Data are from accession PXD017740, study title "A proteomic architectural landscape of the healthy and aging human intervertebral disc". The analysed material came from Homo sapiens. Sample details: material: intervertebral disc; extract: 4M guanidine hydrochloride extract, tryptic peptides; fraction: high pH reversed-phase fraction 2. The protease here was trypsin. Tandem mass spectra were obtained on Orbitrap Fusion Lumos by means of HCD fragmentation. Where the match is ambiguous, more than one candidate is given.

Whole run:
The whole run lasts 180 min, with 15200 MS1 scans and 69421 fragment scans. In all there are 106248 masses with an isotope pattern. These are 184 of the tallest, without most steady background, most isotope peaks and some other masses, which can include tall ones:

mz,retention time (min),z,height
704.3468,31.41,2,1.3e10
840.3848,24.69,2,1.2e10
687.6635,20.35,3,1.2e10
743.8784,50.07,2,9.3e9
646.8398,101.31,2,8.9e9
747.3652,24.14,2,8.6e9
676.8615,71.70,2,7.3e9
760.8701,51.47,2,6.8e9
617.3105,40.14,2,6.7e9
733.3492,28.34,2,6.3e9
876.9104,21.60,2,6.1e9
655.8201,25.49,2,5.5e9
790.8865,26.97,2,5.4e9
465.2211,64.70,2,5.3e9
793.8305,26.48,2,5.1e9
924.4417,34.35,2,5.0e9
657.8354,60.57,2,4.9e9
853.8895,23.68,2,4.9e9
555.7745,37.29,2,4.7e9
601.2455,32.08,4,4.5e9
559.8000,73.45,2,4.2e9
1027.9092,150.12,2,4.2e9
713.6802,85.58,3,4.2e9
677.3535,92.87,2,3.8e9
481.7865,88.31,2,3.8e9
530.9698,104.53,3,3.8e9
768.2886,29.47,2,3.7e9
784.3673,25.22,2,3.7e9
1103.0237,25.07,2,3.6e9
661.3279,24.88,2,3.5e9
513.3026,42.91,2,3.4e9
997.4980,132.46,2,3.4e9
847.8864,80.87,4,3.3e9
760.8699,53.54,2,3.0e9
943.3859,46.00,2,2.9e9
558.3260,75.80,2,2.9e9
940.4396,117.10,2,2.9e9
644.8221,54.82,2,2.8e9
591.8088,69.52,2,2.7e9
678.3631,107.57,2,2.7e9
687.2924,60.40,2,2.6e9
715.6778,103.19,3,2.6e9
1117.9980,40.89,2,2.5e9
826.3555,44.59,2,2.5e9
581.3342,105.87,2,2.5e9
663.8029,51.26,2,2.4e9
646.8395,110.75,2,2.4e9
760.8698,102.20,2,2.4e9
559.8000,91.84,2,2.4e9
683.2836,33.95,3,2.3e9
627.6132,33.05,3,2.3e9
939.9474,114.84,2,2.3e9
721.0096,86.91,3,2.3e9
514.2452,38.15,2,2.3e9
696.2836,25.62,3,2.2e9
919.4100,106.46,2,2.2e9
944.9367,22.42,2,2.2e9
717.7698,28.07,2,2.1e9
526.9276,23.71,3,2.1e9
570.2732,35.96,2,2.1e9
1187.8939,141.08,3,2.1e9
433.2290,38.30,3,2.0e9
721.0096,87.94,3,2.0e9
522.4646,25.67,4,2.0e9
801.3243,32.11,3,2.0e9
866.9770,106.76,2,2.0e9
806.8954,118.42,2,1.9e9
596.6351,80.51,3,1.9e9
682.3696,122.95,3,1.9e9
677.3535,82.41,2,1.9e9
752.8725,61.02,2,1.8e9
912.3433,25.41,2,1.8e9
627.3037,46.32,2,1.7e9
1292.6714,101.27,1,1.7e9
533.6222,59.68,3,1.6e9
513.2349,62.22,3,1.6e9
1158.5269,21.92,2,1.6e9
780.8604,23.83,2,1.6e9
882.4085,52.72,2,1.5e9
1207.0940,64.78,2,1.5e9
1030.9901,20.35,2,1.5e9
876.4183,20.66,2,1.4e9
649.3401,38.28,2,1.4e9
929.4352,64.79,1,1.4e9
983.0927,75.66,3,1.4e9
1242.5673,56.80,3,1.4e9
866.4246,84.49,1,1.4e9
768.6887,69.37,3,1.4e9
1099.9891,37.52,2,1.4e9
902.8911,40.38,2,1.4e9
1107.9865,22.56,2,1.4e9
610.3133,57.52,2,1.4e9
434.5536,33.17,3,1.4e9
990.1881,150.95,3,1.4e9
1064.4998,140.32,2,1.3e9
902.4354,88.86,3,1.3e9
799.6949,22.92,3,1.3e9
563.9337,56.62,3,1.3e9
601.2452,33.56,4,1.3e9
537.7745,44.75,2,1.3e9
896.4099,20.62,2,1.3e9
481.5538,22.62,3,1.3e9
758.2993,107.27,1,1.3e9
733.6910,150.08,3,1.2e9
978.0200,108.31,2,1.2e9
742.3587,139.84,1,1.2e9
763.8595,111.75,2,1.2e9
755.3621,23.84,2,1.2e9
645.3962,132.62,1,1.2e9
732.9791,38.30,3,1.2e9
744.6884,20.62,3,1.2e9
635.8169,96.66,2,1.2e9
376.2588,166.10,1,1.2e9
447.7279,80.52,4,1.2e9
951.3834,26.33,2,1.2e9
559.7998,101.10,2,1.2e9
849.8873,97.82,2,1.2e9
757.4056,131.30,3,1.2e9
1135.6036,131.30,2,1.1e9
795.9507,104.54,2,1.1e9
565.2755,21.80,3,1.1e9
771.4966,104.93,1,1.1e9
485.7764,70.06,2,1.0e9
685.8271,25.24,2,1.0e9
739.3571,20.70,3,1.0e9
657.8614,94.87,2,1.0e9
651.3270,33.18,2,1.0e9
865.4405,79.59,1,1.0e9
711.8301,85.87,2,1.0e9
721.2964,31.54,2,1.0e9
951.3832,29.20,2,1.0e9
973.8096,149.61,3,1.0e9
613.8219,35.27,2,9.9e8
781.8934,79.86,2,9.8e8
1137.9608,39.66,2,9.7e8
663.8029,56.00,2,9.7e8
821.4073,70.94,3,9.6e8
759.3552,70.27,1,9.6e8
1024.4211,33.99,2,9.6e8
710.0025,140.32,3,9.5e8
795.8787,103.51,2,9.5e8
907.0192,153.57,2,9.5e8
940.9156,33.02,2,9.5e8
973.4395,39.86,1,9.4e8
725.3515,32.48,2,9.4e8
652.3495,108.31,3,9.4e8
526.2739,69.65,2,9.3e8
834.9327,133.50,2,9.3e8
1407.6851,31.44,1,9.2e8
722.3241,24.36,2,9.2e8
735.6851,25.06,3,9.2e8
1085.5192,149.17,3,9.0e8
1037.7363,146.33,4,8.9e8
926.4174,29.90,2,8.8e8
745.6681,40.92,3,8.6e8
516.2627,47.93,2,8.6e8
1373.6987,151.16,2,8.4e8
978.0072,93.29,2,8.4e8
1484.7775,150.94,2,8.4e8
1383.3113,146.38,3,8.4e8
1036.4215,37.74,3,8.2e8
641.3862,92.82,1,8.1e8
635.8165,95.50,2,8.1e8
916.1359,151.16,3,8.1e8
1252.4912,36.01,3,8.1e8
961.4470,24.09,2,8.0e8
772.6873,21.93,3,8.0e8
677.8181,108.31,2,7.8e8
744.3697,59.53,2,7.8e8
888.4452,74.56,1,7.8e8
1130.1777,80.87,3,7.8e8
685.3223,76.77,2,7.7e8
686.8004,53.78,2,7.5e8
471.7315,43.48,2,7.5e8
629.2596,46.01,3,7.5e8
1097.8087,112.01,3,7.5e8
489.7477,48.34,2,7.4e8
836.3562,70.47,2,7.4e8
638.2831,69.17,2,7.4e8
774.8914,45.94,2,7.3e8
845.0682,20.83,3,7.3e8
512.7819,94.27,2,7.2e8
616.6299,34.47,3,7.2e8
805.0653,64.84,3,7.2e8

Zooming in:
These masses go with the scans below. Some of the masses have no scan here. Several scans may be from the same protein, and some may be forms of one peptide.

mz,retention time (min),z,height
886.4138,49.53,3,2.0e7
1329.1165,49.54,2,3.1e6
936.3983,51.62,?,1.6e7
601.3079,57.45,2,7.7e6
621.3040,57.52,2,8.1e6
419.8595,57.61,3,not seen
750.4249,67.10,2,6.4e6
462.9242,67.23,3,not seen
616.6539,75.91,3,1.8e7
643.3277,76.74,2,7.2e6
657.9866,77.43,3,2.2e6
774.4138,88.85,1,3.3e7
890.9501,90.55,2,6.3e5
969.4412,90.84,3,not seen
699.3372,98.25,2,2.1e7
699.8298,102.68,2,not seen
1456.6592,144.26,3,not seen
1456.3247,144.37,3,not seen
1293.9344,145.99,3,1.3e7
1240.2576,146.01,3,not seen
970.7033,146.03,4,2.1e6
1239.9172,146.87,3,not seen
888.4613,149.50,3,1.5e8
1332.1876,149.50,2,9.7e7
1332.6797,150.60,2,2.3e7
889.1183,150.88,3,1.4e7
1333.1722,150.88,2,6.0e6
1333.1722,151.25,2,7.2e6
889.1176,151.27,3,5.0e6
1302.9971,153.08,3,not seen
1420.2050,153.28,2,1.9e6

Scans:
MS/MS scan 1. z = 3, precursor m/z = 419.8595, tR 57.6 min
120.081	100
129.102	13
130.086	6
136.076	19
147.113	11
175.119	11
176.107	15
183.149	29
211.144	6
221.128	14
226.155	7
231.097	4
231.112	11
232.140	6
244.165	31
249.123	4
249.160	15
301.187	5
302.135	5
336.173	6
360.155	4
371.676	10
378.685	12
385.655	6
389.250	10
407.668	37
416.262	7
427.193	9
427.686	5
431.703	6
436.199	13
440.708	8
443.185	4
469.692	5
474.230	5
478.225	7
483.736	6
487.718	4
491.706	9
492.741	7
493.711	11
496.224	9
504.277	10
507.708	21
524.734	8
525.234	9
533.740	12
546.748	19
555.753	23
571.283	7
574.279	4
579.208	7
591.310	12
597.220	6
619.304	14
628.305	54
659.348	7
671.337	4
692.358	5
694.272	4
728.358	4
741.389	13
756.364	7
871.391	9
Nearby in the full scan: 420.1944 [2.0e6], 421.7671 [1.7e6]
Candidate: FTEAIVDAEPK with a calcium ion in place of two protons (+37.947 Da) (unlocalised) - probable
From: Target of Nesh-SH3 (ABI3BP, Q7Z7G0)
Peak labels:
120.081	100	imm F
129.102	13	y1-H2O
130.086	6	y1-NH3
136.076	19	?
147.113	11	y1
175.119	11	?
176.107	15	?
183.149	29	?
211.144	6	?
221.128	14	a2
226.155	7	y2-H2O
231.097	4	?
231.112	11	b2-H2O
232.140	6	?
244.165	31	y2
249.123	4	b2
249.160	15	?
301.187	5	?
302.135	5	int TEA
336.173	6	?
360.155	4	b3-H2O
371.676	10	?
378.685	12	?
385.655	6	?
389.250	10	?
407.668	37	?
416.262	7	?
427.193	9	?
427.686	5	?
431.703	6	y8-H2O(2+)
436.199	13	?
440.708	8	y8(2+)
443.185	4	?
469.692	5	?
474.230	5	?
478.225	7	?
483.736	6	?
487.718	4	?
491.706	9	?
492.741	7	?
493.711	11	?
496.224	9	y9-H2O(2+)
504.277	10	?
507.708	21	?
524.734	8	?
525.234	9	?
533.740	12	?
546.748	19	y10-H2O(2+)
555.753	23	y10(2+)
571.283	7	?
574.279	4	?
579.208	7	y5-H2O
591.310	12	?
597.220	6	y5
619.304	14	?
628.305	54	?
659.348	7	?
671.337	4	?
692.358	5	?
694.272	4	?
728.358	4	?
741.389	13	?
756.364	7	?
871.391	9	?

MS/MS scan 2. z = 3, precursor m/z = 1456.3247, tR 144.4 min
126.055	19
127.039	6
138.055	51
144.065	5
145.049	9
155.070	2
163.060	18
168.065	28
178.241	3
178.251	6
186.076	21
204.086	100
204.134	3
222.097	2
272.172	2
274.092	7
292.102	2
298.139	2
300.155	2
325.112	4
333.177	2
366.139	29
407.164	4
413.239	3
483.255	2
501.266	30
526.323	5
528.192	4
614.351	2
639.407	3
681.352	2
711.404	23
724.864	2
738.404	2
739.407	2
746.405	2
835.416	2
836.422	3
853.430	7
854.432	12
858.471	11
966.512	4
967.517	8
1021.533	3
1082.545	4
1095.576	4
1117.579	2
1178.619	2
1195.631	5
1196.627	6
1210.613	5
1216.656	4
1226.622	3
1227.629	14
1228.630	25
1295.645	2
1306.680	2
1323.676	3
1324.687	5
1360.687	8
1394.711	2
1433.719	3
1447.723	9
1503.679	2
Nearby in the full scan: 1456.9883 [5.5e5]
Candidate: none found

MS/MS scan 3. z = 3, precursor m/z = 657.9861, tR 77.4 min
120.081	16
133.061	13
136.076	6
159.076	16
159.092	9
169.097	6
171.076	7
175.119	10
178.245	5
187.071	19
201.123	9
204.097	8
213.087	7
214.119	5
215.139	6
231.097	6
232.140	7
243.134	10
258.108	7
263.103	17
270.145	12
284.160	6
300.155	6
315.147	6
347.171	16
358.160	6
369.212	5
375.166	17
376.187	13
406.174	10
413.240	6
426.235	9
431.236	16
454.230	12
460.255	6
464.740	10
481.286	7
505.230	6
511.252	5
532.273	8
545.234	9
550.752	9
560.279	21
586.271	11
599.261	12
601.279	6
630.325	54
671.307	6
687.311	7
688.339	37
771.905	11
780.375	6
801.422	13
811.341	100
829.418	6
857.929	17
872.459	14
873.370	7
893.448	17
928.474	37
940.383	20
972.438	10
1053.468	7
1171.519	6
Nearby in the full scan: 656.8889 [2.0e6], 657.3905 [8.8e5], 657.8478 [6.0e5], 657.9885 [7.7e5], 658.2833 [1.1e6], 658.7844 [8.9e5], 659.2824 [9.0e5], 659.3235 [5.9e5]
Candidate: N(deam)AAGDTRDAVQALQEAQGR - secure
From: C-type lectin domain family 11 member A (CLEC11A, Q9Y240)
Peak labels:
120.081	16	?
133.061	13	?
136.076	6	?
159.076	16	a2
159.092	9	?
169.097	6	?
171.076	7	?
175.119	10	y1
178.245	5	?
187.071	19	b2
201.123	9	?
204.097	8	?
213.087	7	?
214.119	5	?
215.139	6	?
231.097	6	?
232.140	7	y2
243.134	10	?
258.108	7	b3
263.103	17	?
270.145	12	?
284.160	6	?
300.155	6	?
315.147	6	?
347.171	16	?
358.160	6	?
369.212	5	?
375.166	17	?
376.187	13	?
406.174	10	?
413.240	6	?
426.235	9	?
431.236	16	y4
454.230	12	?
460.255	6	?
464.740	10	?
481.286	7	?
505.230	6	?
511.252	5	?
532.273	8	?
545.234	9	?
550.752	9	b11(2+)
560.279	21	y5
586.271	11	b12(2+)
599.261	12	?
601.279	6	?
630.325	54	?
671.307	6	y6-NH3
687.311	7	b7
688.339	37	y6
771.905	11	y14(2+)
780.375	6	?
801.422	13	y7
811.341	100	?
829.418	6	y15(2+)
857.929	17	y16(2+)
872.459	14	y8
873.370	7	b9
893.448	17	y17(2+)
928.474	37	?
940.383	20	?
972.438	10	b10
1053.468	7	?
1171.519	6	?

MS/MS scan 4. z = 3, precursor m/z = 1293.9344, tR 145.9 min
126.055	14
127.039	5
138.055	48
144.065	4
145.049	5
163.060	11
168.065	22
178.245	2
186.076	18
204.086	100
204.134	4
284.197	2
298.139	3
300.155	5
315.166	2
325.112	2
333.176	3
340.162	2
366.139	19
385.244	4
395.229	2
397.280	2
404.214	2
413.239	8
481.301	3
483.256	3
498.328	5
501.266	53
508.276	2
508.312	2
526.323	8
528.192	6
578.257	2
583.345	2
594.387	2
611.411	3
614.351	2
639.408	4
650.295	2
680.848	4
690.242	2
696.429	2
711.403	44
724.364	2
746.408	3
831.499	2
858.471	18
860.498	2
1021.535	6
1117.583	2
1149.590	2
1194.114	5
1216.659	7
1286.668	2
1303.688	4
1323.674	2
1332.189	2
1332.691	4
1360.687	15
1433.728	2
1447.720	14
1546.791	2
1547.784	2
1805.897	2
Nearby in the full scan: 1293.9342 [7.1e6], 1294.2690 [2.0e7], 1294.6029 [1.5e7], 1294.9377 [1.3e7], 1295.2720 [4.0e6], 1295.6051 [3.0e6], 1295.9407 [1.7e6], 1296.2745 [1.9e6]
Candidate: LEGLLLGYGSN(HexNAc2Hex5)VSPNQYFPLPAEGK - probable
From: Target of Nesh-SH3 (ABI3BP, Q7Z7G0)
Peak labels:
126.055	14	?
127.039	5	?
138.055	48	oxonium HexNAc fragment
144.065	4	oxonium HexNAc fragment
145.049	5	?
163.060	11	?
168.065	22	oxonium HexNAc-2H2O
178.245	2	?
186.076	18	oxonium HexNAc-H2O
204.086	100	oxonium HexNAc
204.134	4	y2
284.197	2	int GLL
298.139	3	int PAE
300.155	5	b3
315.166	2	y3-H2O
325.112	2	?
333.176	3	y3
340.162	2	int PNQ
366.139	19	oxonium HexHexNAc
385.244	4	a4
395.229	2	b4-H2O
397.280	2	int GLLL
404.214	2	y4
413.239	8	b4
481.301	3	?
483.256	3	y5-H2O
498.328	5	a5
501.266	53	y5
508.276	2	int PLPAE
508.312	2	b5-H2O
526.323	8	b5
528.192	6	oxonium Hex2HexNAc
578.257	2	?
583.345	2	?
594.387	2	?
611.411	3	a6
614.351	2	y6
639.408	4	b6
650.295	2	int PNQYF
680.848	4	y12(2+)
690.242	2	?
696.429	2	b7
711.403	44	y7
724.364	2	y13(2+)
746.408	3	?
831.499	2	?
858.471	18	y8
860.498	2	?
1021.535	6	y9
1117.583	2	b11
1149.590	2	y10
1194.114	5	?
1216.659	7	b12
1286.668	2	b13-NH3
1303.688	4	b13
1323.674	2	?
1332.189	2	Y0(2+)
1332.691	4	Y0(2+)+i
1360.687	15	y12
1433.728	2	Y1(2+)
1447.720	14	y13
1546.791	2	y14
1547.784	2	y14+i
1805.897	2	b17

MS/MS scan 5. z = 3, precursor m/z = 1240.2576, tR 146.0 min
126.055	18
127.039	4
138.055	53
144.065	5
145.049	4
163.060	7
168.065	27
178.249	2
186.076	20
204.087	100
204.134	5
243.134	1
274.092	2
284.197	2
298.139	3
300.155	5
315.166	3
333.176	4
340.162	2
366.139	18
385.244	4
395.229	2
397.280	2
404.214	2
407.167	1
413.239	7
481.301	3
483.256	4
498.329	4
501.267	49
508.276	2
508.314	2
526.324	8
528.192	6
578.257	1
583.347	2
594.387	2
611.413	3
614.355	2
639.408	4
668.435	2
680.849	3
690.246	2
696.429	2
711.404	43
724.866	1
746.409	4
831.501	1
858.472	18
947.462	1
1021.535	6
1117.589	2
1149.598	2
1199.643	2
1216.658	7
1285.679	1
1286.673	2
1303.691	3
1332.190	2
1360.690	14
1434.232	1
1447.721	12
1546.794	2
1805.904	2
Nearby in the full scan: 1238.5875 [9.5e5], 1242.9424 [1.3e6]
Candidate: no confident match

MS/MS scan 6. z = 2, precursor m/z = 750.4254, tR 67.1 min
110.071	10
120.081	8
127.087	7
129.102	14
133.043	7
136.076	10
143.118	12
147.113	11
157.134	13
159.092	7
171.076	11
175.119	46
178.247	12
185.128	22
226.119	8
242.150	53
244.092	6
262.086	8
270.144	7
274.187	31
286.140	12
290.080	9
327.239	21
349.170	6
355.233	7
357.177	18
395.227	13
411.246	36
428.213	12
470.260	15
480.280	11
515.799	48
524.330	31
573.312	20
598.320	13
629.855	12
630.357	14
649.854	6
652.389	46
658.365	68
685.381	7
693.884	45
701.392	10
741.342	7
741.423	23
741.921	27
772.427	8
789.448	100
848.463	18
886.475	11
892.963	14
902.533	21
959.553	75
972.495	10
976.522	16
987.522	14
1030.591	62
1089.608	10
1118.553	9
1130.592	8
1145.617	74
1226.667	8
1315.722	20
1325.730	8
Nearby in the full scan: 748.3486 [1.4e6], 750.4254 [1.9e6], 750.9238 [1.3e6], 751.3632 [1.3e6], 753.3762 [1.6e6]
Candidate: LAGLDAGLHQLHVR - secure
From: C-type lectin domain family 11 member A (CLEC11A, Q9Y240)
Peak labels:
110.071	10	imm H
120.081	8	?
127.087	7	?
129.102	14	?
133.043	7	?
136.076	10	?
143.118	12	?
147.113	11	?
157.134	13	a2
159.092	7	?
171.076	11	?
175.119	46	y1
178.247	12	?
185.128	22	b2
226.119	8	?
242.150	53	b3
244.092	6	int DAG
262.086	8	?
270.144	7	?
274.187	31	y2
286.140	12	int GLD
290.080	9	?
327.239	21	a4
349.170	6	?
355.233	7	b4
357.177	18	int AGLD
395.227	13	?
411.246	36	y3
428.213	12	?
470.260	15	b5
480.280	11	y8(2+)
515.799	48	y9(2+)
524.330	31	y4
573.312	20	y10(2+)
598.320	13	b7
629.855	12	y11(2+)
630.357	14	y11(2+)+i
649.854	6	y12-NH3(2+)
652.389	46	y5
658.365	68	y12(2+)
685.381	7	?
693.884	45	y13(2+)
701.392	10	?
741.342	7	?
741.423	23	parent-H2O(2+)
741.921	27	parent-H2O(2+)+i
772.427	8	y6-NH3
789.448	100	y6
848.463	18	b9
886.475	11	?
892.963	14	?
902.533	21	y7
959.553	75	y8
972.495	10	?
976.522	16	b10
987.522	14	?
1030.591	62	y9
1089.608	10	b11
1118.553	9	?
1130.592	8	?
1145.617	74	y10
1226.667	8	b12
1315.722	20	y12
1325.730	8	b13

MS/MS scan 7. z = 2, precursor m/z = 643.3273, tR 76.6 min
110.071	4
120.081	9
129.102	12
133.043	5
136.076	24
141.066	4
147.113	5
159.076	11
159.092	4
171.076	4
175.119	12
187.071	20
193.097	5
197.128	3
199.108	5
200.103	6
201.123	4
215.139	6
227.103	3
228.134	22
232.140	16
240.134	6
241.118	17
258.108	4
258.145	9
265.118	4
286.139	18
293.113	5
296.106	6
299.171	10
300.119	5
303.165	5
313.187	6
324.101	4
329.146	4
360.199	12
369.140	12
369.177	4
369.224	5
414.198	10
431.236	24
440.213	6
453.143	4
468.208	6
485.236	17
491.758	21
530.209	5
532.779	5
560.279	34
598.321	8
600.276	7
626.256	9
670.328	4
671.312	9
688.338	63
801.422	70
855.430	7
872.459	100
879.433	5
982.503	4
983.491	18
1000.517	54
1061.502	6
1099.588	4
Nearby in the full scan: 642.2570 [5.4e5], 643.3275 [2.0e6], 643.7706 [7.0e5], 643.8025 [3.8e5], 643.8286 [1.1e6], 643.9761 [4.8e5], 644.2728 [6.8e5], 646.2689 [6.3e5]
Against scan 3, this peptide measures about 686.30 Da lighter. The peaks in common include that scan's y1, y2, y4, y5, y6, y7 and y8. Shifted by that mass: scan 3's b9 to 187.071 (b2 here), b10 to 286.139 (b3 here).
Candidate: DAVQALQEAQGR - secure
From: C-type lectin domain family 11 member A (CLEC11A, Q9Y240)
Peak labels:
110.071	4	?
120.081	9	?
129.102	12	?
133.043	5	?
136.076	24	?
141.066	4	?
147.113	5	?
159.076	11	a2
159.092	4	?
171.076	4	?
175.119	12	y1
187.071	20	b2
193.097	5	?
197.128	3	?
199.108	5	?
200.103	6	int QA
201.123	4	?
215.139	6	?
227.103	3	?
228.134	22	int VQ
232.140	16	y2
240.134	6	?
241.118	17	?
258.108	4	int QE
258.145	9	a3
265.118	4	?
286.139	18	b3
293.113	5	?
296.106	6	?
299.171	10	int AVQ
300.119	5	?
303.165	5	?
313.187	6	int QAL
324.101	4	?
329.146	4	int QEA
360.199	12	y3
369.140	12	?
369.177	4	?
369.224	5	?
414.198	10	b4
431.236	24	y4
440.213	6	?
453.143	4	?
468.208	6	b5-NH3
485.236	17	b5
491.758	21	y9-H2O(2+)
530.209	5	?
532.779	5	?
560.279	34	y5
598.321	8	b6
600.276	7	?
626.256	9	?
670.328	4	y6-H2O
671.312	9	y6-NH3
688.338	63	y6
801.422	70	y7
855.430	7	?
872.459	100	y8
879.433	5	?
982.503	4	y9-H2O
983.491	18	y9-NH3
1000.517	54	y9
1061.502	6	?
1099.588	4	y10

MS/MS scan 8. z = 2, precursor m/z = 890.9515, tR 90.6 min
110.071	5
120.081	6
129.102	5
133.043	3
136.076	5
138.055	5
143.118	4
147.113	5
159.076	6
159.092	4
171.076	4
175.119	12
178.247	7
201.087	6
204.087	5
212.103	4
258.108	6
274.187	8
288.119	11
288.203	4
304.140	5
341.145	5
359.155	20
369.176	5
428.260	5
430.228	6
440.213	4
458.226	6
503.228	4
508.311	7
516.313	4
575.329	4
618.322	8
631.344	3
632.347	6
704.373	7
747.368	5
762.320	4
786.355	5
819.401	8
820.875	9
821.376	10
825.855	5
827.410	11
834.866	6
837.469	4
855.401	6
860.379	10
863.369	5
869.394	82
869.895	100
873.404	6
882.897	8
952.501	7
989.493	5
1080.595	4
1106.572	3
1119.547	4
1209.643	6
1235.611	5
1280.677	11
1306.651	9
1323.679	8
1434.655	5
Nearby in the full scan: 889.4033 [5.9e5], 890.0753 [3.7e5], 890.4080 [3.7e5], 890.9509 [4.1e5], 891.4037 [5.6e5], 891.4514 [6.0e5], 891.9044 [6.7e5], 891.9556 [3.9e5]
Candidate: unidentified

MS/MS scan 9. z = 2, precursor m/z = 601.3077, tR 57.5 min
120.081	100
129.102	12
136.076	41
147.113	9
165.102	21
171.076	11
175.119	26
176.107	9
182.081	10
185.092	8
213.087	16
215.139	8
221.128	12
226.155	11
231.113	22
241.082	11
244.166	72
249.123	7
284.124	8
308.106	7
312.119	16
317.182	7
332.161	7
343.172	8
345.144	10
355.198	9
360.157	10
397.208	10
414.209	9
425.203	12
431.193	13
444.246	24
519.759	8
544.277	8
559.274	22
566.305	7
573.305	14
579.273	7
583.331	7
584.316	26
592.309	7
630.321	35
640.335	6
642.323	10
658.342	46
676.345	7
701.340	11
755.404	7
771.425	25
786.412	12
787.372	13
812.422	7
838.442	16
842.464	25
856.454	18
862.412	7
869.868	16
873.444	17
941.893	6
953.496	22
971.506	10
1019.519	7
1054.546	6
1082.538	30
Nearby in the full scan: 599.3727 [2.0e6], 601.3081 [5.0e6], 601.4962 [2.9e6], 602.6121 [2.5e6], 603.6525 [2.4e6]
Candidate: FTE(-h2o)AIVDAEPK - uncertain / FT(-h2o)EAIVDAEPK - uncertain
These differ only in where the modification sits.
From: Target of Nesh-SH3 (ABI3BP, Q7Z7G0)
Peak labels (best match):
120.081	100	imm F
129.102	12	y1-H2O
136.076	41	?
147.113	9	y1
165.102	21	?
171.076	11	?
175.119	26	?
176.107	9	?
182.081	10	?
185.092	8	int TE(-h2o)-CO
213.087	16	int TE(-h2o)
215.139	8	?
221.128	12	a2
226.155	11	y2-H2O
231.113	22	b2-H2O
241.082	11	?
244.166	72	y2
249.123	7	b2
284.124	8	int TE(-h2o)A
308.106	7	?
312.119	16	?
317.182	7	?
332.161	7	a3
343.172	8	?
345.144	10	?
355.198	9	y3-H2O
360.157	10	b3
397.208	10	int TE(-h2o)AI
414.209	9	?
425.203	12	?
431.193	13	b4
444.246	24	y4
519.759	8	?
544.277	8	b5
559.274	22	y5
566.305	7	?
573.305	14	?
579.273	7	?
583.331	7	?
584.316	26	?
592.309	7	parent-H2O(2+)
630.321	35	?
640.335	6	y6-H2O
642.323	10	?
658.342	46	y6
676.345	7	?
701.340	11	?
755.404	7	?
771.425	25	y7
786.412	12	?
787.372	13	?
812.422	7	?
838.442	16	?
842.464	25	y8
856.454	18	?
862.412	7	?
869.868	16	?
873.444	17	?
941.893	6	?
953.496	22	y9
971.506	10	?
1019.519	7	?
1054.546	6	y10
1082.538	30	?

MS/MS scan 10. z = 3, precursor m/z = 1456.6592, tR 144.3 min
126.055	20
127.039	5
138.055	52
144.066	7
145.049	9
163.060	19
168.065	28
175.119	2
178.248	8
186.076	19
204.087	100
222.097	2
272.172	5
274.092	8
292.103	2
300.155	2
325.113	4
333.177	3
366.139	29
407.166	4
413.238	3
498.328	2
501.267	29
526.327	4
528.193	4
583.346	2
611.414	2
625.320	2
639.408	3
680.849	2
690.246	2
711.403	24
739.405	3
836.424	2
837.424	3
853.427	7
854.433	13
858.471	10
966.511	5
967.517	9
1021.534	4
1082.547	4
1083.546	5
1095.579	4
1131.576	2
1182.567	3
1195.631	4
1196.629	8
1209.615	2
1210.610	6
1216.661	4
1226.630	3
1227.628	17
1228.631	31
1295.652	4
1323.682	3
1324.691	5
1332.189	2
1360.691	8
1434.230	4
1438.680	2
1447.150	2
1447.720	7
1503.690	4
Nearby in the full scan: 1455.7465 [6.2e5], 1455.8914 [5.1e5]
Candidate: none found

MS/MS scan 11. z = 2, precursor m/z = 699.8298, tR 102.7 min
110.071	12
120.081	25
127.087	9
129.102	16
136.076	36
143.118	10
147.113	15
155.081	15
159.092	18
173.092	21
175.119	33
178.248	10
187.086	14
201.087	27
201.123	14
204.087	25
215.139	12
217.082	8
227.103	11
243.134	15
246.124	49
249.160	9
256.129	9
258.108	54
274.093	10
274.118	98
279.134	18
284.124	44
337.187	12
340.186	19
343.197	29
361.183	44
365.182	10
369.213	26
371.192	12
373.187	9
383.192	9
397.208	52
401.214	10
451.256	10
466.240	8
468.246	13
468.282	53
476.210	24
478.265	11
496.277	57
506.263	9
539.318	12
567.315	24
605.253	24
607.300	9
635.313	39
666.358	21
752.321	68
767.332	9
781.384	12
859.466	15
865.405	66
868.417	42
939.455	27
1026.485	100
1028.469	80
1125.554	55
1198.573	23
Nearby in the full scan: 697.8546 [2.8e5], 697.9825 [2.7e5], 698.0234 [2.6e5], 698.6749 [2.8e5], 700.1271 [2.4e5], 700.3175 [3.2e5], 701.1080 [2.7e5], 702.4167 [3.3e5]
Candidate: AEGLYLFEN(deam)GQ(deam)R - secure
From: C-type lectin domain family 11 member A (CLEC11A, Q9Y240)
Peak labels:
110.071	12	?
120.081	25	imm F
127.087	9	?
129.102	16	?
136.076	36	imm Y
143.118	10	?
147.113	15	?
155.081	15	?
159.092	18	?
173.092	21	a2
175.119	33	y1
178.248	10	?
187.086	14	?
201.087	27	b2
201.123	14	?
204.087	25	?
215.139	12	?
217.082	8	?
227.103	11	?
243.134	15	?
246.124	49	?
249.160	9	?
256.129	9	?
258.108	54	b3
274.093	10	?
274.118	98	?
279.134	18	?
284.124	44	?
337.187	12	?
340.186	19	?
343.197	29	a4
361.183	44	y3
365.182	10	?
369.213	26	?
371.192	12	b4
373.187	9	?
383.192	9	?
397.208	52	?
401.214	10	?
451.256	10	?
466.240	8	?
468.246	13	?
468.282	53	?
476.210	24	y4
478.265	11	?
496.277	57	?
506.263	9	?
539.318	12	?
567.315	24	?
605.253	24	y5
607.300	9	?
635.313	39	?
666.358	21	?
752.321	68	y6
767.332	9	?
781.384	12	?
859.466	15	?
865.405	66	y7
868.417	42	?
939.455	27	?
1026.485	100	?
1028.469	80	y8
1125.554	55	?
1198.573	23	y10

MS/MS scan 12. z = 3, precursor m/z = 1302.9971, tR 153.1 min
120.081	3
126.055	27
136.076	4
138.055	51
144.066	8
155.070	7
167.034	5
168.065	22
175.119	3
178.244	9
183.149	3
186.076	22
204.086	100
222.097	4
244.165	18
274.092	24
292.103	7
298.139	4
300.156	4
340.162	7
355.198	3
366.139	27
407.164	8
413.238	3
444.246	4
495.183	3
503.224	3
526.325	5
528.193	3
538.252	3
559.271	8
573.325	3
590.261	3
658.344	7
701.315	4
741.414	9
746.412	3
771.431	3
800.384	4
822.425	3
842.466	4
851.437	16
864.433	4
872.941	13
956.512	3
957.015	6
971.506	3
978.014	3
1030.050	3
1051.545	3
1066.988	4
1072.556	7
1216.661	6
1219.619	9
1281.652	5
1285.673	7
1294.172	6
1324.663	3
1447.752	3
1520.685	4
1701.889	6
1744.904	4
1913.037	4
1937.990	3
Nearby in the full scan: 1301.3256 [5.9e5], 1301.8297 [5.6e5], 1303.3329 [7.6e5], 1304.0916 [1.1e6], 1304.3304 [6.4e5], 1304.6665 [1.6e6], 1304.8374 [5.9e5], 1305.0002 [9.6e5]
Candidate: LEGLLLGYGSNVSPNQYFPLPAEGK(carb)FTEAIVDAEPK - outside chance
From: Target of Nesh-SH3 (ABI3BP, Q7Z7G0), if the peptide is right
Peak labels:
120.081	3	imm F
126.055	27	?
136.076	4	imm Y
138.055	51	?
144.066	8	?
155.070	7	?
167.034	5	?
168.065	22	?
175.119	3	?
178.244	9	?
183.149	3	?
186.076	22	?
204.086	100	?
222.097	4	?
244.165	18	y2
274.092	24	?
292.103	7	?
298.139	4	int PAE
300.156	4	b3
340.162	7	int PNQ
355.198	3	y3-H2O
366.139	27	?
407.164	8	?
413.238	3	b4
444.246	4	y4
495.183	3	?
503.224	3	int PNQY
526.325	5	b5
528.193	3	?
538.252	3	?
559.271	8	y5
573.325	3	?
590.261	3	?
658.344	7	y6
701.315	4	?
741.414	9	?
746.412	3	?
771.431	3	y7
800.384	4	?
822.425	3	?
842.466	4	y8
851.437	16	?
864.433	4	y16-NH3(2+)
872.941	13	y16(2+)
956.512	3	?
957.015	6	?
971.506	3	y9
978.014	3	y18(2+)
1030.050	3	?
1051.545	3	y19(2+)
1066.988	4	?
1072.556	7	y10
1216.661	6	b12
1219.619	9	y11
1281.652	5	?
1285.673	7	b13-H2O
1294.172	6	?
1324.663	3	?
1447.752	3	y13
1520.685	4	?
1701.889	6	?
1744.904	4	y16
1913.037	4	?
1937.990	3	y18-NH3

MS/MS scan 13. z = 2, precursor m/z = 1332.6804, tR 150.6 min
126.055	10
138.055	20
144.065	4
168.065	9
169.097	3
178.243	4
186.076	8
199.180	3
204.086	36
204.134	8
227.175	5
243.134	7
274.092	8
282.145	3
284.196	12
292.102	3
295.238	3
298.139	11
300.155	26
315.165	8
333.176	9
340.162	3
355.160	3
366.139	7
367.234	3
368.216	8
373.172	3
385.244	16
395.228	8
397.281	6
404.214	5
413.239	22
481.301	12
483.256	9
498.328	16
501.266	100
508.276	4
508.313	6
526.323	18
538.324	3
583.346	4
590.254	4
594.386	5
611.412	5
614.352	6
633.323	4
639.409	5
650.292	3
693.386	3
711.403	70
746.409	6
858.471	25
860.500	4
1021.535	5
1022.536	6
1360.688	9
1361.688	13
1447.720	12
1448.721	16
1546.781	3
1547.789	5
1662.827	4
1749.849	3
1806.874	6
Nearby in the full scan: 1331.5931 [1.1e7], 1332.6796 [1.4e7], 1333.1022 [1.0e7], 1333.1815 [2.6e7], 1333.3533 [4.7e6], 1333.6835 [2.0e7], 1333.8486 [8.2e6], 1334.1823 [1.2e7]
Candidate: LEGLLLGYGSN(deam)VSPNQYFPLPAEGK - favoured / LEGLLLGYGSNVSPN(deam)QYFPLPAEGK - outside chance / LEGLLLGYGSNVSPNQ(deam)YFPLPAEGK - outside chance
These differ only in where the modification sits.
From: Target of Nesh-SH3 (ABI3BP, Q7Z7G0)
Peak labels (best match):
126.055	10	?
138.055	20	?
144.065	4	?
168.065	9	?
169.097	3	int PA
178.243	4	?
186.076	8	?
199.180	3	int LL-CO
204.086	36	?
204.134	8	y2
227.175	5	int LL
243.134	7	b2
274.092	8	?
282.145	3	b3-H2O
284.196	12	int GLL
292.102	3	?
295.238	3	?
298.139	11	int PAE
300.155	26	b3
315.165	8	y3-H2O
333.176	9	y3
340.162	3	int PNQ
355.160	3	int PAEG
366.139	7	?
367.234	3	?
368.216	8	?
373.172	3	?
385.244	16	a4
395.228	8	b4-H2O
397.281	6	int GLLL
404.214	5	y4
413.239	22	b4
481.301	12	?
483.256	9	y5-H2O
498.328	16	a5
501.266	100	y5
508.276	4	int PLPAE
508.313	6	b5-H2O
526.323	18	b5
538.324	3	?
583.346	4	?
590.254	4	?
594.386	5	?
611.412	5	a6
614.352	6	y6
633.323	4	?
639.409	5	b6
650.292	3	int PNQYF
693.386	3	y7-H2O
711.403	70	y7
746.409	6	?
858.471	25	y8
860.500	4	?
1021.535	5	y9
1022.536	6	y9+i
1360.688	9	y12
1361.688	13	y12+i
1447.720	12	y13
1448.721	16	y13+i
1546.781	3	y14
1547.789	5	?
1662.827	4	?
1749.849	3	?
1806.874	6	b17

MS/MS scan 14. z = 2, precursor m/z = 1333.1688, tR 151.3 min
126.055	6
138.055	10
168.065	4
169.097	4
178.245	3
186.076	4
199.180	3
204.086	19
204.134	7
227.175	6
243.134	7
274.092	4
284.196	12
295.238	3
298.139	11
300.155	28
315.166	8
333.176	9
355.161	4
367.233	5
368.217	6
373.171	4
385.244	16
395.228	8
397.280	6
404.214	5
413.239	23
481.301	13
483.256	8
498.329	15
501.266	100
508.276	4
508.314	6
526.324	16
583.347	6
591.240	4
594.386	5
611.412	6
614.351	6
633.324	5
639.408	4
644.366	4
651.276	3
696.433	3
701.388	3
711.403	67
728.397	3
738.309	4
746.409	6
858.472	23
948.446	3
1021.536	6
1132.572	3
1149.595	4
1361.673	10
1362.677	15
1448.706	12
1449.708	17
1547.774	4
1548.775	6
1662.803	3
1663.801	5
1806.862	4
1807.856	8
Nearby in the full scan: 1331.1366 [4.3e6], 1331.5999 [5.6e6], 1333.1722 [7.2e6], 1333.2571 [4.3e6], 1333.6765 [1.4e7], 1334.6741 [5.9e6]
Candidate: LEGLLLGYGSN(deam)VSPN(deam)QYFPLPAEGK - probable
From: Target of Nesh-SH3 (ABI3BP, Q7Z7G0)
Peak labels:
126.055	6	?
138.055	10	?
168.065	4	?
169.097	4	int PA
178.245	3	?
186.076	4	?
199.180	3	int LL-CO
204.086	19	?
204.134	7	y2
227.175	6	int LL
243.134	7	b2
274.092	4	?
284.196	12	int GLL
295.238	3	?
298.139	11	int PAE
300.155	28	b3
315.166	8	y3-H2O
333.176	9	y3
355.161	4	int PAEG
367.233	5	?
368.217	6	?
373.171	4	?
385.244	16	a4
395.228	8	b4-H2O
397.280	6	int GLLL
404.214	5	y4
413.239	23	b4
481.301	13	?
483.256	8	y5-H2O
498.329	15	a5
501.266	100	y5
508.276	4	int PLPAE
508.314	6	b5-H2O
526.324	16	b5
583.347	6	?
591.240	4	?
594.386	5	?
611.412	6	a6
614.351	6	y6
633.324	5	?
639.408	4	b6
644.366	4	?
651.276	3	int PN(deam)QYF
696.433	3	b7
701.388	3	?
711.403	67	y7
728.397	3	?
738.309	4	?
746.409	6	?
858.472	23	y8
948.446	3	?
1021.536	6	y9
1132.572	3	y10-NH3
1149.595	4	y10
1361.673	10	y12
1362.677	15	y12+i
1448.706	12	y13
1449.708	17	y13+i
1547.774	4	y14
1548.775	6	y14+i
1662.803	3	y15
1663.801	5	y15+i
1806.862	4	y17
1807.856	8	y17+i

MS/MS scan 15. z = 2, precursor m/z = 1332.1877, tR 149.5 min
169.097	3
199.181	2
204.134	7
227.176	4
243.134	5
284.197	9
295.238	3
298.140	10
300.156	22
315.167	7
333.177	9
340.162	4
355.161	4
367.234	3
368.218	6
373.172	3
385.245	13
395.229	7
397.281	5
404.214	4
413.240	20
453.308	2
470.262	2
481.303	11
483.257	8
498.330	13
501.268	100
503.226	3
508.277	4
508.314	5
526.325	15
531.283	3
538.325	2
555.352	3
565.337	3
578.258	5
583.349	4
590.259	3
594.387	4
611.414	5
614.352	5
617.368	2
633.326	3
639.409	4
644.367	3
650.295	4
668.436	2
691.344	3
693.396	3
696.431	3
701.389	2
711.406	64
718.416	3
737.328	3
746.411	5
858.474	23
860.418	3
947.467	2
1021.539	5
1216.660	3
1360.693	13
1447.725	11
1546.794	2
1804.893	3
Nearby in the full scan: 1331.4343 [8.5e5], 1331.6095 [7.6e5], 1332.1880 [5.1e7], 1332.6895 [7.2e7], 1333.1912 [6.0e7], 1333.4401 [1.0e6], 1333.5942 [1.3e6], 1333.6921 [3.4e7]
Compared with scan 14, this peptide measures about 1.96 Da lighter. The peaks in common include scan 14's y2, y3, y4, y5, y6, y7, y8 and y9. Moved by the same mass: scan 14's y17 to 1804.893.
Candidate: LEGLLLGYGSNVSPNQYFPLPAEGK - secure
From: Target of Nesh-SH3 (ABI3BP, Q7Z7G0)
Peak labels:
169.097	3	int PA
199.181	2	int LL-CO
204.134	7	y2
227.176	4	int LL
243.134	5	b2
284.197	9	int GLL
295.238	3	?
298.140	10	int PAE
300.156	22	b3
315.167	7	y3-H2O
333.177	9	y3
340.162	4	int PNQ
355.161	4	int PAEG
367.234	3	?
368.218	6	?
373.172	3	?
385.245	13	a4
395.229	7	b4-H2O
397.281	5	int GLLL
404.214	4	y4
413.240	20	b4
453.308	2	?
470.262	2	?
481.303	11	?
483.257	8	y5-H2O
498.330	13	a5
501.268	100	y5
503.226	3	int PNQY
508.277	4	int PLPAE
508.314	5	b5-H2O
526.325	15	b5
531.283	3	?
538.325	2	?
555.352	3	?
565.337	3	?
578.258	5	?
583.349	4	?
590.259	3	?
594.387	4	?
611.414	5	a6
614.352	5	y6
617.368	2	?
633.326	3	?
639.409	4	b6
644.367	3	?
650.295	4	int PNQYF
668.436	2	a7
691.344	3	?
693.396	3	y7-H2O
696.431	3	b7
701.389	2	?
711.406	64	y7
718.416	3	?
737.328	3	?
746.411	5	?
858.474	23	y8
860.418	3	?
947.467	2	?
1021.539	5	y9
1216.660	3	b12
1360.693	13	y12
1447.725	11	y13
1546.794	2	y14
1804.893	3	y17

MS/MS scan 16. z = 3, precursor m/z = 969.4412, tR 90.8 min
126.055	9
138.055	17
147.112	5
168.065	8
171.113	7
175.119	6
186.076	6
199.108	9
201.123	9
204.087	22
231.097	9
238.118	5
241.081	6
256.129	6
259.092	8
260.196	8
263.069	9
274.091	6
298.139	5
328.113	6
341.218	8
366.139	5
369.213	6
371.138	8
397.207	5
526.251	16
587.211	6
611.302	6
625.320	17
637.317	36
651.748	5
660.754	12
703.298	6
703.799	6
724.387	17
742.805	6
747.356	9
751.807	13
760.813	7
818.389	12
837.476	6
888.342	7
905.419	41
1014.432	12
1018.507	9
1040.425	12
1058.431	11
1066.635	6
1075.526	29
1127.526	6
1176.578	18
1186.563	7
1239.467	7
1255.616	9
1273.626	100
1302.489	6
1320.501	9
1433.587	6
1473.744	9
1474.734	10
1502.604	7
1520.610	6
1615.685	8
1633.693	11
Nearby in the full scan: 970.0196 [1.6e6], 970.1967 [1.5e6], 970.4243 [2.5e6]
Candidate: EESSSGSSHAVM(ox)DISLPTGISANEEDLK - secure
From: Complement C5 (C5, P01031)
Peak labels:
126.055	9	?
138.055	17	?
147.112	5	y1
168.065	8	?
171.113	7	int AV
175.119	6	?
186.076	6	?
199.108	9	int PT
201.123	9	int IS
204.087	22	?
231.097	9	a2
238.118	5	int PTG-H2O
241.081	6	b2-H2O
256.129	6	int PTG
259.092	8	b2
260.196	8	y2
263.069	9	int M(ox)D
274.091	6	?
298.139	5	?
328.113	6	b3-H2O
341.218	8	?
366.139	5	?
369.213	6	int LPTG
371.138	8	?
397.207	5	?
526.251	16	?
587.211	6	?
611.302	6	?
625.320	17	?
637.317	36	y12(2+)
651.748	5	b13-H2O(2+)
660.754	12	b13(2+)
703.298	6	?
703.799	6	?
724.387	17	?
742.805	6	?
747.356	9	y6
751.807	13	b15-H2O(2+)
760.813	7	b15(2+)
818.389	12	y7
837.476	6	?
888.342	7	b9
905.419	41	y8
1014.432	12	?
1018.507	9	y9
1040.425	12	b11-H2O
1058.431	11	b11
1066.635	6	?
1075.526	29	y10
1127.526	6	?
1176.578	18	y11
1186.563	7	?
1239.467	7	?
1255.616	9	y12-H2O
1273.626	100	y12
1302.489	6	b13-H2O
1320.501	9	b13
1433.587	6	b14
1473.744	9	y14
1474.734	10	?
1502.604	7	b15-H2O
1520.610	6	b15
1615.685	8	b16-H2O
1633.693	11	b16

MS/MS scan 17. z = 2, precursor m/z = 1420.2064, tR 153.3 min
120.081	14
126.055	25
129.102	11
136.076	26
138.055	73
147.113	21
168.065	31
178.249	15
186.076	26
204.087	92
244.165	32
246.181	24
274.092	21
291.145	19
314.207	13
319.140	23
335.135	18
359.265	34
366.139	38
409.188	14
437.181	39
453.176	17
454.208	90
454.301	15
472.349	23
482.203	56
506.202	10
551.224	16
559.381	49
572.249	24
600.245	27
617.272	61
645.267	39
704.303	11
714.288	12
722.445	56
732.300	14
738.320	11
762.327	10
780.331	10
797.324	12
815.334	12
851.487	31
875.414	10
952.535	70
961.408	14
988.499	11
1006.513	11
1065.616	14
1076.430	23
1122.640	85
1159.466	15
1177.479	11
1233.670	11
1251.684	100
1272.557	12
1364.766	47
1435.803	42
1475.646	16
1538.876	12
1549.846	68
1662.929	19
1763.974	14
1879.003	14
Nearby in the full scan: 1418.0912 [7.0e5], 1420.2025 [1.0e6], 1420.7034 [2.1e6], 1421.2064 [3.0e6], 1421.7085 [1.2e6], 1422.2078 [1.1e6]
Candidate: YGGGFYSTQDTINAIEGLTEYSLLVK - secure
From: Complement C5 (C5, P01031)
Peak labels:
120.081	14	imm F
126.055	25	?
129.102	11	y1-H2O
136.076	26	imm Y
138.055	73	?
147.113	21	y1
168.065	31	?
178.249	15	?
186.076	26	?
204.087	92	?
244.165	32	?
246.181	24	y2
274.092	21	?
291.145	19	?
314.207	13	int SLL
319.140	23	int GGGF
335.135	18	b4
359.265	34	y3
366.139	38	?
409.188	14	?
437.181	39	?
453.176	17	?
454.208	90	a5
454.301	15	?
472.349	23	y4
482.203	56	b5
506.202	10	?
551.224	16	?
559.381	49	y5
572.249	24	?
600.245	27	?
617.272	61	a6
645.267	39	b6
704.303	11	a7
714.288	12	b7-H2O
722.445	56	y6
732.300	14	b7
738.320	11	?
762.327	10	?
780.331	10	?
797.324	12	?
815.334	12	b8-H2O
851.487	31	y7
875.414	10	?
952.535	70	y8
961.408	14	b9
988.499	11	?
1006.513	11	?
1065.616	14	y9
1076.430	23	b10
1122.640	85	y10
1159.466	15	b11-H2O
1177.479	11	b11
1233.670	11	y11-H2O
1251.684	100	y11
1272.557	12	b12-H2O
1364.766	47	y12
1435.803	42	y13
1475.646	16	b14
1538.876	12	?
1549.846	68	y14
1662.929	19	y15
1763.974	14	y16
1879.003	14	y17

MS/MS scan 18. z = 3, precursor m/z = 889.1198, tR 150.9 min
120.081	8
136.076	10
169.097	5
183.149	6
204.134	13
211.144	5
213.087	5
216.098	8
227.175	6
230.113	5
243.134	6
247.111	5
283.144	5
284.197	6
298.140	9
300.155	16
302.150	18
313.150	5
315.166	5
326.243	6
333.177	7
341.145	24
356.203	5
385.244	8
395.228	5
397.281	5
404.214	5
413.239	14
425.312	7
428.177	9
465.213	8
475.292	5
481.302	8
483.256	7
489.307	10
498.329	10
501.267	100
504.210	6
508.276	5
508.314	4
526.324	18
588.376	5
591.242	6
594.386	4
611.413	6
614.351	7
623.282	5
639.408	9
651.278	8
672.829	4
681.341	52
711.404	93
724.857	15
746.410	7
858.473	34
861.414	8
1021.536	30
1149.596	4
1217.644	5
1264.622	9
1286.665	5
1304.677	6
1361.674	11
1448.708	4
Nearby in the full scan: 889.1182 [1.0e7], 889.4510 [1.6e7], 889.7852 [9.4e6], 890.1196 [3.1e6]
The same neutral mass as scan 14, in a different charge state and at about the same time. The peaks in common include scan 14's y5, y6, y7, y8, y9, y10, y12 and y13.
Candidate: LEGLLLGYGSN(deam)VSPN(deam)QYFPLPAEGK - probable
From: Target of Nesh-SH3 (ABI3BP, Q7Z7G0)
Peak labels:
120.081	8	imm F
136.076	10	imm Y
169.097	5	int PA
183.149	6	int PL-CO
204.134	13	y2
211.144	5	int PL
213.087	5	int PN(deam)
216.098	8	?
227.175	6	int LL
230.113	5	?
243.134	6	b2
247.111	5	?
283.144	5	?
284.197	6	int GLL
298.140	9	int PAE
300.155	16	b3
302.150	18	?
313.150	5	?
315.166	5	y3-H2O
326.243	6	?
333.177	7	y3
341.145	24	int PN(deam)Q
356.203	5	y7(2+)
385.244	8	a4
395.228	5	b4-H2O
397.281	5	int GLLL
404.214	5	y4
413.239	14	b4
425.312	7	?
428.177	9	int SPN(deam)Q
465.213	8	?
475.292	5	?
481.302	8	?
483.256	7	y5-H2O
489.307	10	?
498.329	10	a5
501.267	100	y5
504.210	6	int PN(deam)QY
508.276	5	int PLPAE
508.314	4	b5-H2O
526.324	18	b5
588.376	5	?
591.242	6	?
594.386	4	?
611.413	6	a6
614.351	7	y6
623.282	5	?
639.408	9	b6
651.278	8	int PN(deam)QYF
672.829	4	y12-NH3(2+)
681.341	52	y12(2+)
711.404	93	y7
724.857	15	y13(2+)
746.410	7	?
858.473	34	y8
861.414	8	?
1021.536	30	y9
1149.596	4	y10
1217.644	5	b12
1264.622	9	y11
1286.665	5	b13-H2O
1304.677	6	b13
1361.674	11	y12
1448.708	4	y13

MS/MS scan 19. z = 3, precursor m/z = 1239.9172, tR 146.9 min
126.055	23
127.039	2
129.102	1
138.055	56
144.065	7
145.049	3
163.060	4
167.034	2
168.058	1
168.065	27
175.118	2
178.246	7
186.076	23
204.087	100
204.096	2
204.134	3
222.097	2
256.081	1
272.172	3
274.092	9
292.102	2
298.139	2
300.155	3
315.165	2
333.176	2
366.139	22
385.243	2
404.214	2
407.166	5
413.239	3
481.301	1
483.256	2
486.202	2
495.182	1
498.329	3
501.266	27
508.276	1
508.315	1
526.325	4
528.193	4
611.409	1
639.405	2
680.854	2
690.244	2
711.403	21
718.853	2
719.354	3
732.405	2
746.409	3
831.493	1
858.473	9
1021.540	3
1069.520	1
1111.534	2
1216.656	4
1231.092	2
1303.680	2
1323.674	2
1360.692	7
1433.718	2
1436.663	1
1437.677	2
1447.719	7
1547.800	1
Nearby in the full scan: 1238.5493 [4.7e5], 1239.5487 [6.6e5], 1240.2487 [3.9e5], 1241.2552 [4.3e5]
Candidate: no peptide assigned

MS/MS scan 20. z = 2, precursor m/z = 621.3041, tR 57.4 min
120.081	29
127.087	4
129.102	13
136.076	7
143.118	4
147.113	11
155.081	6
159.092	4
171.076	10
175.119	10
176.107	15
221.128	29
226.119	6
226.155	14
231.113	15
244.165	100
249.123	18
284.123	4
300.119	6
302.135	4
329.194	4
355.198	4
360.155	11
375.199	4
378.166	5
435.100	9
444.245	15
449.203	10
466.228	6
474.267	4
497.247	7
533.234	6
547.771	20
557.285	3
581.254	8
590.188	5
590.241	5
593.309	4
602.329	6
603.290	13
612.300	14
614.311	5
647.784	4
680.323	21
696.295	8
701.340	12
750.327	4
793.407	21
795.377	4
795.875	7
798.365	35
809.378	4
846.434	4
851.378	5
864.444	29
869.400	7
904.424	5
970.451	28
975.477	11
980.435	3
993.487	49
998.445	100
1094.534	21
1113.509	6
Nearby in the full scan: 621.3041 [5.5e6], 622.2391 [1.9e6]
Against scan 1, this peptide measures about 15.96 Da lighter. Recurring here: scan 1's b2, y1 and y2. Moved by the same mass, divided by the ion's charge: that scan's y5 to 581.254, y10(2+) to 547.771.
Candidate: FTEAIVDAEPK with a sodium ion in place of a proton (+21.982 Da) (unlocalised) - probable
From: Target of Nesh-SH3 (ABI3BP, Q7Z7G0)
Peak labels:
120.081	29	imm F
127.087	4	?
129.102	13	y1-H2O
136.076	7	?
143.118	4	?
147.113	11	y1
155.081	6	?
159.092	4	?
171.076	10	?
175.119	10	?
176.107	15	?
221.128	29	a2
226.119	6	?
226.155	14	y2-H2O
231.113	15	b2-H2O
244.165	100	y2
249.123	18	b2
284.123	4	int TEA-H2O
300.119	6	?
302.135	4	int TEA
329.194	4	?
355.198	4	y3-H2O
360.155	11	b3-H2O
375.199	4	?
378.166	5	b3
435.100	9	?
444.245	15	y4
449.203	10	b4
466.228	6	?
474.267	4	?
497.247	7	y9(2+)
533.234	6	?
547.771	20	y10(2+)
557.285	3	?
581.254	8	y5
590.188	5	?
590.241	5	?
593.309	4	?
602.329	6	?
603.290	13	?
612.300	14	parent-H2O(2+)
614.311	5	?
647.784	4	?
680.323	21	y6
696.295	8	?
701.340	12	?
750.327	4	?
793.407	21	y7
795.377	4	?
795.875	7	?
798.365	35	b7
809.378	4	?
846.434	4	y8-H2O
851.378	5	?
864.444	29	y8
869.400	7	b8
904.424	5	?
970.451	28	a9
975.477	11	y9-H2O
980.435	3	b9-H2O
993.487	49	y9
998.445	100	b9
1094.534	21	y10
1113.509	6	?

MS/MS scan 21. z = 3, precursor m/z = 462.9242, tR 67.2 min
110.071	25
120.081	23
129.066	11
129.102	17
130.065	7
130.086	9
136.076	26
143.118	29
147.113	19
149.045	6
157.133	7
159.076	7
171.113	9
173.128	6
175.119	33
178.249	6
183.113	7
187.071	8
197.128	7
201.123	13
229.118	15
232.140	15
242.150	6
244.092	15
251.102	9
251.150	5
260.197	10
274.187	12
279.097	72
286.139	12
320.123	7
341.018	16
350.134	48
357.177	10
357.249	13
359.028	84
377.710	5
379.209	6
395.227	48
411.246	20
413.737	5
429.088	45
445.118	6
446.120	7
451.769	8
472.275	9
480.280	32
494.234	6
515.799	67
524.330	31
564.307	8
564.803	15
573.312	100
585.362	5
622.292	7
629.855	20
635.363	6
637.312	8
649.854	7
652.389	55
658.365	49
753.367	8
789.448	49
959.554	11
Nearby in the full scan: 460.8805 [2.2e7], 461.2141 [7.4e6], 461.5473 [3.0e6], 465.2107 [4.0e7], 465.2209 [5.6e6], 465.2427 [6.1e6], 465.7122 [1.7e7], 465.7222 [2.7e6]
Relative to scan 6, this peptide measures about 113.09 Da lighter. Recurring here: that scan's y5, y6, y8, y8(2+), y9(2+), y10(2+), y11(2+) and y12(2+). Shifted by that mass: scan 6's b3 to 129.066 (b2 here), b4 to 242.150 (b3 here), b5 to 357.177 (b4 here).
Candidate: AGLDAGLHQLHVR - secure
From: C-type lectin domain family 11 member A (CLEC11A, Q9Y240)
Peak labels:
110.071	25	imm H
120.081	23	?
129.066	11	b2
129.102	17	?
130.065	7	?
130.086	9	?
136.076	26	?
143.118	29	int GL-CO
147.113	19	?
149.045	6	?
157.133	7	?
159.076	7	int DA-CO
171.113	9	int GL
173.128	6	?
175.119	33	y1
178.249	6	?
183.113	7	?
187.071	8	int DA
197.128	7	?
201.123	13	int LD-CO
229.118	15	int LD
232.140	15	?
242.150	6	b3
244.092	15	int DAG
251.102	9	?
251.150	5	int LH
260.197	10	?
274.187	12	y2
279.097	72	?
286.139	12	int GLD
320.123	7	?
341.018	16	?
350.134	48	?
357.177	10	b4
357.249	13	?
359.028	84	?
377.710	5	?
379.209	6	int LHQ
395.227	48	y6(2+)
411.246	20	y3
413.737	5	?
429.088	45	?
445.118	6	?
446.120	7	?
451.769	8	y7(2+)
472.275	9	?
480.280	32	y8(2+)
494.234	6	?
515.799	67	y9(2+)
524.330	31	y4
564.307	8	y10-H2O(2+)
564.803	15	y10-NH3(2+)
573.312	100	y10(2+)
585.362	5	?
622.292	7	?
629.855	20	y11(2+)
635.363	6	y5-NH3
637.312	8	?
649.854	7	y12-NH3(2+)
652.389	55	y5
658.365	49	y12(2+)
753.367	8	?
789.448	49	y6
959.554	11	y8

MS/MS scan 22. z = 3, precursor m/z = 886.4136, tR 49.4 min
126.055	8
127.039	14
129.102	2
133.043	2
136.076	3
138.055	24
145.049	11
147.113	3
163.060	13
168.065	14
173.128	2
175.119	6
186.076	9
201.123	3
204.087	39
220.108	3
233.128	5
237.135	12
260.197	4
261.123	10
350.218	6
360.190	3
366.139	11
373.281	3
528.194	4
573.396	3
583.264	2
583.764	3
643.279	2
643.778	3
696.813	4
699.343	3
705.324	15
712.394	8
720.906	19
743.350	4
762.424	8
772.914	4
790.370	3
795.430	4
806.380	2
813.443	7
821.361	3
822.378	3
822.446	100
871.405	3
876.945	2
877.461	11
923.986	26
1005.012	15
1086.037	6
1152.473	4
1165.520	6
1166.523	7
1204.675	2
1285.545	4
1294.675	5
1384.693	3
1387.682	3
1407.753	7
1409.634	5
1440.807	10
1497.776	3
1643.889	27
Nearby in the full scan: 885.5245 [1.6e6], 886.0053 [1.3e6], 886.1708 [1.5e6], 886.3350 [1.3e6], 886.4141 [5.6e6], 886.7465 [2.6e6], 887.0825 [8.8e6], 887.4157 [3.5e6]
Candidate: VHIN(HexNAc2Hex5)TTSDSILLK - probable
From: Target of Nesh-SH3 (ABI3BP, Q7Z7G0)
Peak labels:
126.055	8	?
127.039	14	?
129.102	2	y1-H2O
133.043	2	?
136.076	3	?
138.055	24	oxonium HexNAc fragment
145.049	11	?
147.113	3	y1
163.060	13	?
168.065	14	oxonium HexNAc-2H2O
173.128	2	int SI-CO
175.119	6	?
186.076	9	oxonium HexNAc-H2O
201.123	3	int SI
204.087	39	oxonium HexNAc
220.108	3	?
233.128	5	?
237.135	12	b2
260.197	4	y2
261.123	10	?
350.218	6	b3
360.190	3	?
366.139	11	oxonium HexHexNAc
373.281	3	y3
528.194	4	oxonium Hex2HexNAc
573.396	3	y5
583.264	2	?
583.764	3	?
643.279	2	?
643.778	3	?
696.813	4	?
699.343	3	?
705.324	15	?
712.394	8	?
720.906	19	Y0(2+)
743.350	4	?
762.424	8	?
772.914	4	?
790.370	3	?
795.430	4	?
806.380	2	?
813.443	7	?
821.361	3	?
822.378	3	?
822.446	100	Y1(2+)
871.405	3	?
876.945	2	?
877.461	11	?
923.986	26	Y2(2+)
1005.012	15	Y3(2+)
1086.037	6	Y4(2+)
1152.473	4	?
1165.520	6	?
1166.523	7	?
1204.675	2	y11
1285.545	4	?
1294.675	5	?
1384.693	3	?
1387.682	3	?
1407.753	7	?
1409.634	5	?
1440.807	10	Y0
1497.776	3	?
1643.889	27	Y1

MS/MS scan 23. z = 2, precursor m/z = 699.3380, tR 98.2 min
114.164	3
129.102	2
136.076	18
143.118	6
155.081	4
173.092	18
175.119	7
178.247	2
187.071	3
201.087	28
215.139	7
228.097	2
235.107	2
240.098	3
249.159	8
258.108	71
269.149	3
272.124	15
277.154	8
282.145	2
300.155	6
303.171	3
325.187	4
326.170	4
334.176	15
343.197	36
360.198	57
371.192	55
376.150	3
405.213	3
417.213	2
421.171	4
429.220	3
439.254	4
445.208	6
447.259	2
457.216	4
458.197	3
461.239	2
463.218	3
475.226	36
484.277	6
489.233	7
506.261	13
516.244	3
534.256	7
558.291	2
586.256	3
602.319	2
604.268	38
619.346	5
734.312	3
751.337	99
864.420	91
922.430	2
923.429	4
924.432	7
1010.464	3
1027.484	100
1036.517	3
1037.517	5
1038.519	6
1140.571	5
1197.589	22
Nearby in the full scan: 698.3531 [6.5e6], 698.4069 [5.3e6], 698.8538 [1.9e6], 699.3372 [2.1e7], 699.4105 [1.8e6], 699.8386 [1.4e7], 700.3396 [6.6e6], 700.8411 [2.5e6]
Relative to scan 11, this peptide measures about 0.98 Da lighter. Recurring here: that scan's b2, b3, b4 and y1. Moved by the same mass: scan 11's y3 to 360.198, y4 to 475.226, y5 to 604.268, y6 to 751.337, y7 to 864.420.
Candidate: AEGLYLFEN(deam)GQR - secure
From: C-type lectin domain family 11 member A (CLEC11A, Q9Y240)
Peak labels:
114.164	3	?
129.102	2	?
136.076	18	imm Y
143.118	6	?
155.081	4	?
173.092	18	a2
175.119	7	y1
178.247	2	?
187.071	3	int EG
201.087	28	b2
215.139	7	?
228.097	2	?
235.107	2	?
240.098	3	b3-H2O
249.159	8	int LY-CO
258.108	71	b3
269.149	3	?
272.124	15	?
277.154	8	int LY
282.145	2	int EGL-H2O
300.155	6	int EGL
303.171	3	?
325.187	4	?
326.170	4	?
334.176	15	int GLY
343.197	36	a4
360.198	57	y3
371.192	55	b4
376.150	3	?
405.213	3	?
417.213	2	?
421.171	4	?
429.220	3	?
439.254	4	?
445.208	6	?
447.259	2	int GLYL
457.216	4	y4-H2O
458.197	3	y4-NH3
461.239	2	?
463.218	3	int EGLY
475.226	36	y4
484.277	6	?
489.233	7	?
506.261	13	a5
516.244	3	b5-H2O
534.256	7	b5
558.291	2	?
586.256	3	y5-H2O
602.319	2	?
604.268	38	y5
619.346	5	?
734.312	3	y6-NH3
751.337	99	y6
864.420	91	y7
922.430	2	?
923.429	4	?
924.432	7	?
1010.464	3	y8-NH3
1027.484	100	y8
1036.517	3	?
1037.517	5	?
1038.519	6	?
1140.571	5	y9
1197.589	22	y10

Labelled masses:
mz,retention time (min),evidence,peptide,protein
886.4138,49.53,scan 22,VHIN(HexNAc2Hex5)TTSDSILLK,ABI3BP
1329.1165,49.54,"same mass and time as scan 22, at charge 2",VHIN(HexNAc2Hex5)TTSDSILLK,ABI3BP
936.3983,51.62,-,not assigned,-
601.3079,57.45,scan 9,FTE(-h2o)AIVDAEPK (site uncertain),ABI3BP
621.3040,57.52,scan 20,FTEAIVDAEPK + a sodium ion in place of a proton (+21.982 Da) (site open),ABI3BP
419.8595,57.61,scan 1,FTEAIVDAEPK with a calcium ion in place of two protons (+37.947 Da); the site is not settled,ABI3BP
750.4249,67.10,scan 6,LAGLDAGLHQLHVR,CLEC11A
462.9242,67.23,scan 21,AGLDAGLHQLHVR,CLEC11A
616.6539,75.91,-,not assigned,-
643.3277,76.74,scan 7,DAVQALQEAQGR,CLEC11A
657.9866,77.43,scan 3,N(deam)AAGDTRDAVQALQEAQGR,CLEC11A
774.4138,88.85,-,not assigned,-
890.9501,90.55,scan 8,not assigned,-
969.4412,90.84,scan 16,EESSSGSSHAVM(ox)DISLPTGISANEEDLK,C5
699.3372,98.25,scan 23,AEGLYLFEN(deam)GQR,CLEC11A
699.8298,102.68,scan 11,AEGLYLFEN(deam)GQ(deam)R,CLEC11A
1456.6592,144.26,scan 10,not assigned,-
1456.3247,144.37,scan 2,not assigned,-
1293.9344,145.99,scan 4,LEGLLLGYGSN(HexNAc2Hex5)VSPNQYFPLPAEGK,ABI3BP
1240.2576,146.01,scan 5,not assigned,-
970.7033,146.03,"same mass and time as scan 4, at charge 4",LEGLLLGYGSN(HexNAc2Hex5)VSPNQYFPLPAEGK,ABI3BP
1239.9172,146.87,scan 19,not assigned,-
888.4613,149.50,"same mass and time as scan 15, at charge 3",LEGLLLGYGSNVSPNQYFPLPAEGK,ABI3BP
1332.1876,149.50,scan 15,LEGLLLGYGSNVSPNQYFPLPAEGK,ABI3BP
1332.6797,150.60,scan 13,LEGLLLGYGSN(deam)VSPNQYFPLPAEGK (site uncertain),ABI3BP
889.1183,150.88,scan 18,LEGLLLGYGSN(deam)VSPN(deam)QYFPLPAEGK,ABI3BP
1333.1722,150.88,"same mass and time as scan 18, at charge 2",LEGLLLGYGSN(deam)VSPN(deam)QYFPLPAEGK,ABI3BP
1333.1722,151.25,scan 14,LEGLLLGYGSN(deam)VSPN(deam)QYFPLPAEGK,ABI3BP
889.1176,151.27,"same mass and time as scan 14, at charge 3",LEGLLLGYGSN(deam)VSPN(deam)QYFPLPAEGK,ABI3BP
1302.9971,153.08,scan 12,LEGLLLGYGSNVSPNQYFPLPAEGK(carb)FTEAIVDAEPK (only a guess),"ABI3BP, if the peptide is right"
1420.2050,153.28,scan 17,YGGGFYSTQDTINAIEGLTEYSLLVK,C5

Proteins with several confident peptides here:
- Scans 1, 4, 9, 13, 14, 15, 18, 20 and 22: 3 peptides of Target of Nesh-SH3 (ABI3BP, Q7Z7G0). These scans cover residues 34-46 and 56-91 of its 1068 residues. Scan 12 may belong here too.
- Scans 3, 6, 7, 11, 21 and 23: 5 peptides of C-type lectin domain family 11 member A (CLEC11A, Q9Y240). These scans cover residues 115-128, 148-166 and 247-258 of its 323 residues.
- Scans 16 and 17: 2 peptides of Complement C5 (C5, P01031). These scans cover residues 1280-1305 and 1413-1440 of its 1676 residues.